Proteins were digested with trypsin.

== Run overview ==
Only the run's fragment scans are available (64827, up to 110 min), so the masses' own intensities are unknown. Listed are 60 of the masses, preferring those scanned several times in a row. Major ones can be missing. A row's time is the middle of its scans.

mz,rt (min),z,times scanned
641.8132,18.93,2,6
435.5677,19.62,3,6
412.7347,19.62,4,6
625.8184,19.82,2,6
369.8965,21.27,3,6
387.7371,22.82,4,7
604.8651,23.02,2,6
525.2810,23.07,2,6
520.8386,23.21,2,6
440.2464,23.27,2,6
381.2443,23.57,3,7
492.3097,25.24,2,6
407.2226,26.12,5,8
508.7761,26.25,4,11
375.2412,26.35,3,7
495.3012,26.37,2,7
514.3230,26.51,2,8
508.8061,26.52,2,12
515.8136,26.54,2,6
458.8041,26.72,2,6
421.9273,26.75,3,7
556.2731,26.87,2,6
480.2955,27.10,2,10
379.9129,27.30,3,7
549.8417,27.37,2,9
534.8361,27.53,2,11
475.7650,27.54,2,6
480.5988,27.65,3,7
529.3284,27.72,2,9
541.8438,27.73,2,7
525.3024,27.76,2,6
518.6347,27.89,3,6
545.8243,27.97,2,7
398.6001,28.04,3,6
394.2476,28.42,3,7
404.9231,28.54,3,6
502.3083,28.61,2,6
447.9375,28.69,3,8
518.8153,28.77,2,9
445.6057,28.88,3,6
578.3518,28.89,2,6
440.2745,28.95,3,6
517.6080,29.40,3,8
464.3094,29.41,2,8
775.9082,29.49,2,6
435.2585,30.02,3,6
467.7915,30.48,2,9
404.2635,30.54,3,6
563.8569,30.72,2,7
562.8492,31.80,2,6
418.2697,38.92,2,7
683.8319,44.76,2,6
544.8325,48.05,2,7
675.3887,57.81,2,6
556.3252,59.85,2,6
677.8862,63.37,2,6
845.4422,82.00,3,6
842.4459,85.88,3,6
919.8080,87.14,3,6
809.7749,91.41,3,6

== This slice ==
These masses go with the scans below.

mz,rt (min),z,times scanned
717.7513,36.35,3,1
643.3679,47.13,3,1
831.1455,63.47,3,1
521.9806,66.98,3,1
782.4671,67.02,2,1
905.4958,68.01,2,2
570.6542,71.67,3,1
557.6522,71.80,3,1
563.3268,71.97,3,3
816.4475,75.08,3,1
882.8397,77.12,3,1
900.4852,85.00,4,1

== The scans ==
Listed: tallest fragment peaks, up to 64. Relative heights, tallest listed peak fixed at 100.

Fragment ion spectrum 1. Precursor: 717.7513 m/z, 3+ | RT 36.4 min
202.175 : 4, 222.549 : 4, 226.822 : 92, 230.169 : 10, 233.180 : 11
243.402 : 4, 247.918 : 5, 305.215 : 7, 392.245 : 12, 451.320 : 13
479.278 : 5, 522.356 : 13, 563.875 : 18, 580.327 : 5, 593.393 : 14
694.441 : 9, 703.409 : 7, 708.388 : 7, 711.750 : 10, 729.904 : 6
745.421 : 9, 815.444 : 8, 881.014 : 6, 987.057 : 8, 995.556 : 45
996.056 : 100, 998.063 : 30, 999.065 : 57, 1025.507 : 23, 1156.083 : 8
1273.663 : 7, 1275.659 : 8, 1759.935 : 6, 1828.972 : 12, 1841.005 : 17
Peak labels:
* 451.320 = y1 +K(+304.21)
* 522.356 = y2 +A
* 593.393 = y3 +A
* 694.441 = y4 +T
* 563.875 = y5²⁺ +K(+304.21)
* 392.245 = b1 +(+304.21)-S
* 479.278 = b2 +S
* 580.327 = b3 +T
* 708.388 = b4 +Q
* 1025.507 = b7 +TTD
* 815.444 = b10²⁺ +K(+304.21)TA
* 711.750 = precursor-H2O³⁺
* 305.215 = whole tag
Top hit: (+304.21)-SSTQTTDK(+304.21)TAAK(+304.21)
ID confidence: secure, 99%
Alternatives: none in contention

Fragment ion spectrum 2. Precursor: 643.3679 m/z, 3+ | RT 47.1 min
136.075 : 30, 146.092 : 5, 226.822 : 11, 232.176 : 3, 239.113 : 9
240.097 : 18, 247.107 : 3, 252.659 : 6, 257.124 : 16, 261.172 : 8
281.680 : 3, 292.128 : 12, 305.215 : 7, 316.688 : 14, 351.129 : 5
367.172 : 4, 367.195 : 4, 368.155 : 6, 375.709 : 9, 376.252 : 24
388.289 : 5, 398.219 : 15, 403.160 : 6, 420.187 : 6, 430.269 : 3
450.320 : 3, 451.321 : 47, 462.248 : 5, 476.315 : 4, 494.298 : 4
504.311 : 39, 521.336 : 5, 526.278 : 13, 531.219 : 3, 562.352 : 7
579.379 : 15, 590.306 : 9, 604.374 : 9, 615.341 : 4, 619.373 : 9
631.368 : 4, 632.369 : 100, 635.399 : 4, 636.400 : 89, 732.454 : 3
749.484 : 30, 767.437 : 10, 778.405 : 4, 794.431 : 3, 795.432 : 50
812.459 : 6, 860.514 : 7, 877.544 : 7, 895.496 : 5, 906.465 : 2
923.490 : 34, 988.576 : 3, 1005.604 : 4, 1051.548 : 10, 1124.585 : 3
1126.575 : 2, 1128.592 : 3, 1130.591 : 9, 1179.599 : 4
Peak labels:
* 451.321 = y1 +K(+304.21)
* 579.379 = y2 +Q
* 636.400 = y3 +G
* 749.484 = y4 +L
* 877.544 = y5 +Q
* 1005.604 = y6 +Q
* 376.252 = b1 +(+304.21)-A
* 504.311 = b2 +Q
* 632.369 = b3 +Q
* 795.432 = b4 +Y
* 923.490 = b5 +Q
* 1051.548 = b6 +Q
* 1179.599 = b7 +Q
* 562.352 = y2-NH3
* 281.680 = y2-NH3²⁺
* 619.373 = y3-NH3
* 732.454 = y4-NH3
* 860.514 = y5-NH3
* 988.576 = y6-NH3
* 615.341 = b3-NH3
* 778.405 = b4-NH3
* 906.465 = b5-NH3
* 476.315 = a2
* 604.374 = a3
* 767.437 = a4
* 895.496 = a5
* 257.124 = internal-QQ
* 292.128 = internal-QY
* 420.187 = internal-QQY
* 136.075 = immonium Y
* 305.215 = whole tag
Top hit: (+304.21)-AQQYQQQLGQK(+304.21)
ID confidence: secure, 99%
Alternatives: none in contention

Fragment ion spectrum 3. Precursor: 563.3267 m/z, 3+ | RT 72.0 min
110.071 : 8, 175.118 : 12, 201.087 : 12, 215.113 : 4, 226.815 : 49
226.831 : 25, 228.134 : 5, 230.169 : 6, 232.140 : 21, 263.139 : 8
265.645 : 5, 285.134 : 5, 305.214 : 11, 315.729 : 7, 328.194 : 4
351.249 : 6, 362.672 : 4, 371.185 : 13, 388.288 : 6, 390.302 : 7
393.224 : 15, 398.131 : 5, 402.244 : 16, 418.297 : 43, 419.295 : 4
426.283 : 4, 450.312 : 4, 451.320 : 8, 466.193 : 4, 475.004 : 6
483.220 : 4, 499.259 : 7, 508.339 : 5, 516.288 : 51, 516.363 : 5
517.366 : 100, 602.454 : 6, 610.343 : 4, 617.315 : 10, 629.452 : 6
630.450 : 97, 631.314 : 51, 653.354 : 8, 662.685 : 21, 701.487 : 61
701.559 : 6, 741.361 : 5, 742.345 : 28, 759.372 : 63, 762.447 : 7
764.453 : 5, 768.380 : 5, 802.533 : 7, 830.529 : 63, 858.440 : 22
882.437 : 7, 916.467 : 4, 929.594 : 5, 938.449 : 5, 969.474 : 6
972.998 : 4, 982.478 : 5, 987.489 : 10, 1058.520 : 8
Peak labels:
* 175.118 = y1 +R
* 232.140 = y2 +G
* 402.244 = y4 +GI
* 516.288 = y5 +N
* 631.314 = y6 +D
* 759.372 = y7 +Q
* 858.440 = y8 +V
* 987.489 = y9 +E
* 1058.520 = y10 +A
* 418.297 = b1 +(+304.21)-I
* 517.366 = b2 +V
* 630.450 = b3 +L
* 701.487 = b4 +A
* 830.529 = b5 +E
* 929.594 = b6 +V
* 215.113 = y2-NH3
* 328.194 = y3-NH3
* 499.259 = y5-NH3
* 741.361 = y7-H2O
* 742.345 = y7-NH3
* 371.185 = y7-H2O²⁺
* 969.474 = y9-H2O
* 390.302 = a1
* 602.454 = a3
* 802.533 = a5
* 201.087 = internal-AE
* 228.134 = internal-VQ
* 305.214 = whole tag
Top hit: (+304.21)-IVLAEVQDNGIGR
ID confidence: secure, 99%
Alternatives: none in contention

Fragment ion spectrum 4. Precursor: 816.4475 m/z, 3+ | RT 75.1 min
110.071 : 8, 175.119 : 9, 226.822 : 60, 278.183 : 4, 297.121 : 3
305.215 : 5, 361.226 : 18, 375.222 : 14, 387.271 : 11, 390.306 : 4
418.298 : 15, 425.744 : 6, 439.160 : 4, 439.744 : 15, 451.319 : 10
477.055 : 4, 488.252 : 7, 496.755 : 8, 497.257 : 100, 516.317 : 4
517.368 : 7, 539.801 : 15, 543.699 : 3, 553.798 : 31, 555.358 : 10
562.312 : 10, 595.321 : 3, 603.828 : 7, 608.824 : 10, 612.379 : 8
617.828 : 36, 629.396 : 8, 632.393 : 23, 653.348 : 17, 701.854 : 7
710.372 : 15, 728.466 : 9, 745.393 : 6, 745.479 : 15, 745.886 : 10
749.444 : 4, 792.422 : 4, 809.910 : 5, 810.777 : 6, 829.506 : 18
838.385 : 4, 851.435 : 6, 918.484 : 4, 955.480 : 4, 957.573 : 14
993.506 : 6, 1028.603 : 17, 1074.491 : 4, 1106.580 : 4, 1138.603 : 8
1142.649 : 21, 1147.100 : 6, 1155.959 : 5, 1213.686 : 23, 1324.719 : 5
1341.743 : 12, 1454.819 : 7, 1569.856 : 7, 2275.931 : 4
Peak labels:
* 175.119 = y1 +R
* 387.271 = y3 +VL
* 516.317 = y4 +E
* 629.396 = y5 +L
* 728.466 = y6 +V
* 829.506 = y7 +T
* 957.573 = y8 +Q
* 1028.603 = y9 +A
* 1142.649 = y10 +N
* 1213.686 = y11 +A
* 1341.743 = y12 +Q
* 1454.819 = y13 +L
* 1569.856 = y14 +D
* 918.484 = y16²⁺ +HE
* 418.298 = b1 +(+304.21)-L
* 555.358 = b2 +H
* 278.183 = b2²⁺
* 612.379 = b3 +G
* 749.444 = b4 +H
* 375.222 = b4²⁺
* 439.744 = b5²⁺ +E
* 993.506 = b6 +D
* 497.257 = b6²⁺
* 1106.580 = b7 +L
* 553.798 = b7²⁺
* 617.828 = b8²⁺ +Q
* 653.348 = b9²⁺ +A
* 710.372 = b10²⁺ +N
* 745.886 = b11²⁺ +A
* 809.910 = b12²⁺ +Q
* 1324.719 = y12-NH3
* 488.252 = b6-H2O²⁺
* 608.824 = b8-H2O²⁺
* 701.854 = b10-NH3²⁺
* 851.435 = b13-H2O²⁺
* 390.306 = a1
* 810.777 = precursor-NH3³⁺
* 439.160 = internal-GHED
* 110.071 = immonium H
* 305.215 = whole tag
Top hit: (+304.21)-LHGHEDLQANAQTVLEVLR
ID confidence: secure, 99%
Alternatives: none in contention

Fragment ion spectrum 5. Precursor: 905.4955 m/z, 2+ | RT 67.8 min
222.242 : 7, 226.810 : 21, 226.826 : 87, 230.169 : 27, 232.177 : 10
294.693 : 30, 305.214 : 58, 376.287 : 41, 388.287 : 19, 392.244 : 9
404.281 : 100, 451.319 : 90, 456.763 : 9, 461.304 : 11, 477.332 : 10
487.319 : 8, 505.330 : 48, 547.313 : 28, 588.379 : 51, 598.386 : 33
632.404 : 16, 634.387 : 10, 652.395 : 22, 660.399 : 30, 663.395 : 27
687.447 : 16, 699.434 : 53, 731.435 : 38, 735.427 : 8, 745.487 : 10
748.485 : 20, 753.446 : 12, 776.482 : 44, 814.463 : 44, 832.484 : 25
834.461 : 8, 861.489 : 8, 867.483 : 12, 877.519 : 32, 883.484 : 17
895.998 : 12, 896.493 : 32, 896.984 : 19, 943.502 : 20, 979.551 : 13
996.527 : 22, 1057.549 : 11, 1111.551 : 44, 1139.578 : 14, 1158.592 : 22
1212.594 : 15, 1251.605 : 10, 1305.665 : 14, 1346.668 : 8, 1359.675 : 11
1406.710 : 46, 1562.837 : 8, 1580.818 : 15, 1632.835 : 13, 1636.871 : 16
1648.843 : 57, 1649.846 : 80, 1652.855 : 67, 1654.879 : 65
Peak labels:
* 451.319 = y1 +K(+304.21)
* 598.386 = y2 +F
* 699.434 = y3 +T
* 814.463 = y4 +D
* 943.502 = y5 +E
* 1057.549 = y6 +N
* 1158.592 = y7 +T
* 1305.665 = y8 +F
* 1406.710 = y9 +T
* 404.281 = b1 +(+304.21)-V
* 505.330 = b2 +T
* 652.395 = b3 +F
* 753.446 = b4 +T
* 867.483 = b5 +N
* 996.527 = b6 +E
* 1111.551 = b7 +D
* 1212.594 = b8 +T
* 1359.675 = b9 +F
* 487.319 = b2-H2O
* 634.387 = b3-H2O
* 735.427 = b4-H2O
* 376.287 = a1
* 477.332 = a2
* 896.493 = precursor-H2O²⁺
* 896.984 = precursor-NH3²⁺
* 305.214 = whole tag
Top hit: (+304.21)-VTFTNEDTFK(+304.21)
ID confidence: secure, 99%
Alternatives: none in contention

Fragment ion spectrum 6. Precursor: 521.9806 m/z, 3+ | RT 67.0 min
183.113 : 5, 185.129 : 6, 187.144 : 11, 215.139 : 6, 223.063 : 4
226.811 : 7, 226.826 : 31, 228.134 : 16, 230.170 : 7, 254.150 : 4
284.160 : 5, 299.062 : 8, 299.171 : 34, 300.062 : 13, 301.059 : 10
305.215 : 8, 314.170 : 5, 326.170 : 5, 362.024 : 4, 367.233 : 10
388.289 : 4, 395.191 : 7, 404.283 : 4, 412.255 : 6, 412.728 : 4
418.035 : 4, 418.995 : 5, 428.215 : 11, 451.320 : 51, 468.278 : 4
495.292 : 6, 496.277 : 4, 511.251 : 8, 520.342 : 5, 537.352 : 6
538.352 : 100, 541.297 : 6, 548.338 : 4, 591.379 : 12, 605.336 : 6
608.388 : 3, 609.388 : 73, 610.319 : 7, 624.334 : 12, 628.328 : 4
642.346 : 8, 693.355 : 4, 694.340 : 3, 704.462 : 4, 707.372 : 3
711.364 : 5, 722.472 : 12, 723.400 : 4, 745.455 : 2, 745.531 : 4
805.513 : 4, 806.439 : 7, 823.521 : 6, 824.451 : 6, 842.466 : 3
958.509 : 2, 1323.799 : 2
Peak labels:
* 451.320 = y1 +K(+304.21)
* 538.352 = y2 +S
* 609.388 = y3 +A
* 722.472 = y4 +I
* 823.521 = y5 +T
* 228.134 = b2 +IN
* 299.171 = b3 +A
* 412.255 = b4 +L
* 541.297 = b5 +E
* 642.346 = b6 +T
* 842.466 = b8 +VT
* 520.342 = y2-H2O
* 591.379 = y3-H2O
* 704.462 = y4-H2O
* 805.513 = y5-H2O
* 624.334 = b6-H2O
* 723.400 = b7-H2O
* 824.451 = b8-H2O
* 185.129 = internal-AL
* 187.144 = internal-TI-CO
* 215.139 = internal-TI
* 314.170 = internal-ALE
* 428.215 = internal-NALE
* 305.215 = whole tag
Top hit: INALETVTIASK(+304.21)
ID confidence: secure, 99%
Alternatives: none in contention

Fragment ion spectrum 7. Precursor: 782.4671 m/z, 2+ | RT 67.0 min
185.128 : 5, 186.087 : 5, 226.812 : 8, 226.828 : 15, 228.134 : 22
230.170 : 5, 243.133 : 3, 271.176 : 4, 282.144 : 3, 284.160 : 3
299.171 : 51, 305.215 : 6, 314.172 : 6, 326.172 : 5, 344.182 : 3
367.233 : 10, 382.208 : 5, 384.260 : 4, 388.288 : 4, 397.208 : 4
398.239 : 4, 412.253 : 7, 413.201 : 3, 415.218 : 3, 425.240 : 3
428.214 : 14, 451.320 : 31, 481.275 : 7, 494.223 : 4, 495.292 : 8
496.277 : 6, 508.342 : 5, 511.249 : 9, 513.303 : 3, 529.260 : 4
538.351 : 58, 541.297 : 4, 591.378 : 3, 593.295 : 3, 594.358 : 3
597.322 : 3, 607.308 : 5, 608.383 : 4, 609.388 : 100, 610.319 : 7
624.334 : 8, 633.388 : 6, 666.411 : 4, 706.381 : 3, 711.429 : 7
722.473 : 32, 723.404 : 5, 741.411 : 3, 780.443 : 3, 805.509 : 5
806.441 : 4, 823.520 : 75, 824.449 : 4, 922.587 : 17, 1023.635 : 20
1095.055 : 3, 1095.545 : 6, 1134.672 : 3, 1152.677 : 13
The same neutral mass as scan 6, in a different charge state and at about the same time. Recurring here: scan 6's b3, b4, b5, y1, y2, y3, y4 and y5.
Peak labels:
* 451.320 = y1 +K(+304.21)
* 538.351 = y2 +S
* 609.388 = y3 +A
* 722.473 = y4 +I
* 823.520 = y5 +T
* 922.587 = y6 +V
* 1023.635 = y7 +T
* 1152.677 = y8 +E
* 633.388 = y9²⁺ +L
* 228.134 = b2 +IN
* 299.171 = b3 +A
* 412.253 = b4 +L
* 541.297 = b5 +E
* 741.411 = b7 +TV
* 591.378 = y3-H2O
* 805.509 = y5-H2O
* 1134.672 = y8-H2O
* 282.144 = b3-NH3
* 624.334 = b6-H2O
* 723.404 = b7-H2O
* 824.449 = b8-H2O
* 271.176 = a3
* 384.260 = a4
* 513.303 = a5
* 185.128 = internal-AL
* 186.087 = internal-NA
* 243.133 = internal-LE
* 314.172 = internal-ALE
* 326.172 = internal-LET-H2O
* 344.182 = internal-LET
* 415.218 = internal-ALET
* 428.214 = internal-NALE
* 305.215 = whole tag
Top hit: INALETVTIASK(+304.21)
ID confidence: secure, 99%
Alternatives: none in contention

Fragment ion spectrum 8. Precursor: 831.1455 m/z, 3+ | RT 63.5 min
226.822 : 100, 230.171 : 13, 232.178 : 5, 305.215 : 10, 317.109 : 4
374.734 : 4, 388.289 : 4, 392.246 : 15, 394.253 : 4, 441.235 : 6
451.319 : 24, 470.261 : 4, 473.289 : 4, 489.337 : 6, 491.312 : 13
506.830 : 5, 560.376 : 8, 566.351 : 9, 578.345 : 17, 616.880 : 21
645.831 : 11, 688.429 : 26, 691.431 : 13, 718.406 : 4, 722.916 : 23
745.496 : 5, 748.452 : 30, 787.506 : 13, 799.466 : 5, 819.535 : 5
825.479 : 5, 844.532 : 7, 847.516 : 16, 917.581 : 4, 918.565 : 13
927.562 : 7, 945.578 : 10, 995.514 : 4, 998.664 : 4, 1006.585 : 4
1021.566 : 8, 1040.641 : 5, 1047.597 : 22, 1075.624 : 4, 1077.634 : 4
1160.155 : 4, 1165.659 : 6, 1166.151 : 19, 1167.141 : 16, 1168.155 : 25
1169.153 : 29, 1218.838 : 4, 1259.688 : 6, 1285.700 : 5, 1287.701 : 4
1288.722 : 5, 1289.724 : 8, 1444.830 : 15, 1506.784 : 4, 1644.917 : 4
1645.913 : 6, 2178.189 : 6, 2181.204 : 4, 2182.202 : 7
Peak labels:
* 451.319 = y1 +K(+304.21)
* 566.351 = y2 +D
* 998.664 = y3 +K(+304.21)
* 616.880 = y5²⁺ +AY
* 1444.830 = y7 +PD
* 722.916 = y7²⁺
* 1644.917 = y9 +AQ(+0.98)
* 392.246 = b1 +(+304.21)-S
* 491.312 = b2 +V
* 578.345 = b3 +S
* 691.431 = b4 +L
* 748.452 = b5 +G
* 847.516 = b6 +V
* 918.565 = b7 +A
* 1047.597 = b8 +Q(+0.98)
* 1259.688 = b10 +PD
* 825.479 = precursor-NH3³⁺
* 305.215 = whole tag
* 1645.913 = y9 isotope
Top hit: (+304.21)-SVSLGVAQ(+0.98)PDAYK(+304.21)DK(+304.21)
ID confidence: secure, 99%
Alternatives: none in contention

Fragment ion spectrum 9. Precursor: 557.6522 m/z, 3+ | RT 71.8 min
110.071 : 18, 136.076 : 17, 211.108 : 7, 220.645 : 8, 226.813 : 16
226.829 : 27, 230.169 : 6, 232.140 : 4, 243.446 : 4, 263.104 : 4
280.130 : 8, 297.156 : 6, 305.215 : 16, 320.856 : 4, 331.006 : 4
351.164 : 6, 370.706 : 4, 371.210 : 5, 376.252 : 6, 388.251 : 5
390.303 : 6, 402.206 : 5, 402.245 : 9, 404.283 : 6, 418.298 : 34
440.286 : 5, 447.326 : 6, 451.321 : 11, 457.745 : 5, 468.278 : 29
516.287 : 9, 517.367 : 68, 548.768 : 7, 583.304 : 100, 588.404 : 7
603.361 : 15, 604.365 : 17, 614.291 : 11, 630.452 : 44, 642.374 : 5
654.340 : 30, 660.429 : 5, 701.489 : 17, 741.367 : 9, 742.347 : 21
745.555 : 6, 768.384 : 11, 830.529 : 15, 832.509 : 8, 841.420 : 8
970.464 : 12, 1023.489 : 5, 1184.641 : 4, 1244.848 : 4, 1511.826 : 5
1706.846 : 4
Relative to scan 3, this peptide measures about 17.02 Da lighter. Shared peaks include that scan's b1, b2, b3, b4, b5, y2, y4 and y5. Shifted by that mass: scan 3's y7 to 742.347, y8 to 841.420, y9 to 970.464.
Peak labels:
* 232.140 = y2 +GR
* 402.245 = y4 +GI
* 516.287 = y5 +N
* 742.347 = y7 +Q(-17.03)D
* 841.420 = y8 +V
* 970.464 = y9 +E
* 418.298 = b1 +(+304.21)-I
* 517.367 = b2 +V
* 630.452 = b3 +L
* 701.489 = b4 +A
* 830.529 = b5 +E
* 614.291 = y6-NH3
* 1023.489 = y10-H2O
* 390.303 = a1
* 305.215 = whole tag
Top hit: (+304.21)-IVLAEVQ(-17.03)DNGIGR
ID confidence: uncertain, 55%
Alternatives: (+304.21)-IVLAEVQDN(-17.03)GIGR, outside chance, 5%; something else, uncertain, 40%

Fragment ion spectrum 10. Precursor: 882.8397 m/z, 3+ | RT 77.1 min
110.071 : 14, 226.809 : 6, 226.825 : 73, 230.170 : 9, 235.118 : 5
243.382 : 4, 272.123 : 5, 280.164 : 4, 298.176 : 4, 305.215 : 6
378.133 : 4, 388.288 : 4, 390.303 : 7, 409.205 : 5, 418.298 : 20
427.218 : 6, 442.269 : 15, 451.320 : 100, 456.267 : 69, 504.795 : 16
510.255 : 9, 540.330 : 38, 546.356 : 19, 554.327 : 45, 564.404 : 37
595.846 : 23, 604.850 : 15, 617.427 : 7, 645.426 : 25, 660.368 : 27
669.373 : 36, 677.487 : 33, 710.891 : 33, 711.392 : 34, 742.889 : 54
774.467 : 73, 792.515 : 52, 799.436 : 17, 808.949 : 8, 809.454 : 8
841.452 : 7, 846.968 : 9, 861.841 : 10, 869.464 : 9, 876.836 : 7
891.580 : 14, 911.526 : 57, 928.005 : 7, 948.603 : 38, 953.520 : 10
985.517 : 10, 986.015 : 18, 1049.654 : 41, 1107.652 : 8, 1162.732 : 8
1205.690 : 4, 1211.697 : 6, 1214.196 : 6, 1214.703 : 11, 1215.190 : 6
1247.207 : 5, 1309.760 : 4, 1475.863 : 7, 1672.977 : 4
Peak labels:
* 451.320 = y1 +K(+304.21)
* 564.404 = y2 +I
* 677.487 = y3 +L
* 792.515 = y4 +D
* 891.580 = y5 +V
* 948.603 = y6 +G
* 1049.654 = y7 +T
* 1162.732 = y8 +I
* 1309.760 = y9 +M(+15.99)
* 418.298 = b1 +(+304.21)-I
* 546.356 = b2 +Q
* 645.426 = b3 +V
* 774.467 = b4 +E
* 911.526 = b5 +H
* 456.267 = b5²⁺
* 504.795 = b6²⁺ +P
* 1107.652 = b7 +V
* 554.327 = b7²⁺
* 604.850 = b8²⁺ +T
* 669.373 = b9²⁺ +E
* 742.889 = b10²⁺ +M(+15.99)
* 799.436 = b11²⁺ +I
* 928.005 = b14²⁺ +TGV
* 985.517 = b15²⁺ +D
* 711.392 = y10-NH3²⁺
* 1475.863 = y11-CH4SO
* 595.846 = b8-H2O²⁺
* 660.368 = b9-H2O²⁺
* 869.464 = b13-H2O²⁺
* 390.303 = a1
* 617.427 = a3
* 876.836 = precursor-H2O³⁺
* 235.118 = internal-HP
* 272.123 = internal-GVD
* 280.164 = internal-PVT-H2O
* 298.176 = internal-PVT
* 378.133 = internal-TEM(+15.99)
* 427.218 = internal-PVTE
* 110.071 = immonium H
* 305.215 = whole tag
* 986.015 = b15²⁺ isotope
Top hit: (+304.21)-IQVEHPVTEM(+15.99)ITGVDLIK(+304.21)
ID confidence: secure, 99%
Alternatives: none in contention

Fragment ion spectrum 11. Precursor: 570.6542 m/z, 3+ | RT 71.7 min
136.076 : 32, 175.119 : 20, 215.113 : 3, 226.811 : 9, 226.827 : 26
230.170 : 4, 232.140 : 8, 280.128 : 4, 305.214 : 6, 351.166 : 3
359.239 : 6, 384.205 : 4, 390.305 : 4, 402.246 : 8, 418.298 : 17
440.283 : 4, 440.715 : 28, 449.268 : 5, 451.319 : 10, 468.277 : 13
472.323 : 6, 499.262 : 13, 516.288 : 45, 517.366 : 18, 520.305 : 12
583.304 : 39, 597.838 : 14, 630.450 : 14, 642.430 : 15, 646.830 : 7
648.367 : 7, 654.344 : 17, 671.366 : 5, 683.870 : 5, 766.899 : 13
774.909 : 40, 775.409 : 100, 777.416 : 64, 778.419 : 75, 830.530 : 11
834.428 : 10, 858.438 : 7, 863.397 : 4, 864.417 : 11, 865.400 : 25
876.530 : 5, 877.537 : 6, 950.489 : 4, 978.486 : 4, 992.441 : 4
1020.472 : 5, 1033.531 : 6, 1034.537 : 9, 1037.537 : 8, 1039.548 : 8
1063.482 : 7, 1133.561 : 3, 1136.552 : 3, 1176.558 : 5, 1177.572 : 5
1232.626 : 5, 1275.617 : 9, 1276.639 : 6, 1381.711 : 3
Compared with scan 3, the neutral mass is about 21.98 Da heavier. The peaks in common include scan 3's b1, b2, b3, b5, y1, y2, y4 and y5.
Peak labels:
* 175.119 = y1 +R
* 232.140 = y2 +G
* 402.246 = y4 +GI
* 516.288 = y5 +N
* 440.715 = y8²⁺ +VQD(+21.98)
* 646.830 = y12²⁺
* 418.298 = b1 +(+304.21)-I
* 517.366 = b2 +V
* 630.450 = b3 +L
* 830.530 = b5 +AE
* 215.113 = y2-NH3
* 499.262 = y5-NH3
* 863.397 = y8-NH3
* 992.441 = y9-NH3
* 1063.482 = y10-NH3
* 1176.558 = y11-NH3
* 1275.617 = y12-NH3
* 390.305 = a1
* 305.214 = whole tag
* 1177.572 = y11-NH3 isotope
Top hit: (+304.21)-IVLAEVQDNGIGR and a sodium ion in place of a proton (+21.982 Da), position not fixed by the fragments
ID confidence: probable, 90%
Alternatives: none in contention

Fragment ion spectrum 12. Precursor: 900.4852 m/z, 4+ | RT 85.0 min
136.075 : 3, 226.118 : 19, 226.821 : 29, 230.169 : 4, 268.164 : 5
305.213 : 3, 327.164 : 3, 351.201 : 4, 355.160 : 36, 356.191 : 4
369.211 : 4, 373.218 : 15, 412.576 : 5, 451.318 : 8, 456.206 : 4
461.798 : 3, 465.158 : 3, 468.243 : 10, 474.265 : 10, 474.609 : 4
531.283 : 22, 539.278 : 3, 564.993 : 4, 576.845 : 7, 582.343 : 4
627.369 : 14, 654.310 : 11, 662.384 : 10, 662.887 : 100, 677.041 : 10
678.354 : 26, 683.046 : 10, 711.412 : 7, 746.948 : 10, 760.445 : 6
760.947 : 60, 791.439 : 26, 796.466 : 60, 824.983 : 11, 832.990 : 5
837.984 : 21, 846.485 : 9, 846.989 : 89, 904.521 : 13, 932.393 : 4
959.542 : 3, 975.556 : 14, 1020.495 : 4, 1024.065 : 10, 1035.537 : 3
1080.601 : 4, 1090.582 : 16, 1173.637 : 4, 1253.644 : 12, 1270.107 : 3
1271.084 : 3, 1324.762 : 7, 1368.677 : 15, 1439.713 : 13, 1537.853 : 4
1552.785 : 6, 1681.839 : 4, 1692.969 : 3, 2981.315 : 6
Peak labels:
* 373.218 = y3 +PTR
* 474.265 = y4 +T
* 531.283 = y5 +G
* 678.354 = y6 +F
* 791.439 = y7 +I
* 904.521 = y8 +I
* 975.556 = y9 +A
* 1090.582 = y10 +D
* 1253.644 = y11 +Y
* 1368.677 = y12 +D
* 1439.713 = y13 +A
* 1552.785 = y14 +L
* 1681.839 = y15 +E
* 461.798 = b4²⁺
* 576.845 = b6²⁺ +TQ(+0.98)
* 627.369 = b7²⁺ +T
* 1324.762 = b8 +A
* 662.887 = b8²⁺
* 711.412 = b9²⁺ +P
* 760.947 = b10²⁺ +V
* 796.466 = b11²⁺ +A
* 1692.969 = b12 +T
* 846.989 = b12²⁺
* 959.542 = b14²⁺ +PQ
* 1024.065 = b15²⁺ +E
* 1080.601 = b16²⁺ +L
* 1173.637 = b18²⁺ +AD
* 356.191 = y3-NH3
* 837.984 = b12-H2O²⁺
* 226.118 = internal-PQ
* 268.164 = internal-APV
* 327.164 = internal-TPQ
* 355.160 = internal-PQE
* 369.211 = internal-TAPV
* 456.206 = internal-TPQE
* 465.158 = internal-ADYD
* 468.243 = internal-PQEL
* 539.278 = internal-PQELA
* 654.310 = internal-PQELAD
* 136.075 = immonium Y
* 305.213 = whole tag
Top hit: (+304.21)-AGGK(+304.21)TQ(+0.98)TAPVATPQELADYDAIIFGTPTR
ID confidence: probable, 95%
Alternatives: none in contention

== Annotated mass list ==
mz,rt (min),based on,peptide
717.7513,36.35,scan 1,(+304.21)-SSTQTTDK(+304.21)TAAK(+304.21)
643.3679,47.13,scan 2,(+304.21)-AQQYQQQLGQK(+304.21)
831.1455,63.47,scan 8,(+304.21)-SVSLGVAQ(+0.98)PDAYK(+304.21)DK(+304.21)
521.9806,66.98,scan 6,INALETVTIASK(+304.21)
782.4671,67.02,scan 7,INALETVTIASK(+304.21)
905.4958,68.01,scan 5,(+304.21)-VTFTNEDTFK(+304.21)
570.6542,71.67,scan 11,"(+304.21)-IVLAEVQDNGIGR, carrying a sodium ion in place of a proton (+21.982 Da) at an undetermined site"
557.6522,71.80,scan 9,(+304.21)-IVLAEVQ(-17.03)DNGIGR (uncertain)
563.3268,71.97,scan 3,(+304.21)-IVLAEVQDNGIGR
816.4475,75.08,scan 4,(+304.21)-LHGHEDLQANAQTVLEVLR
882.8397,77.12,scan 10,(+304.21)-IQVEHPVTEM(+15.99)ITGVDLIK(+304.21)
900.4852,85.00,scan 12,(+304.21)-AGGK(+304.21)TQ(+0.98)TAPVATPQELADYDAIIFGTPTR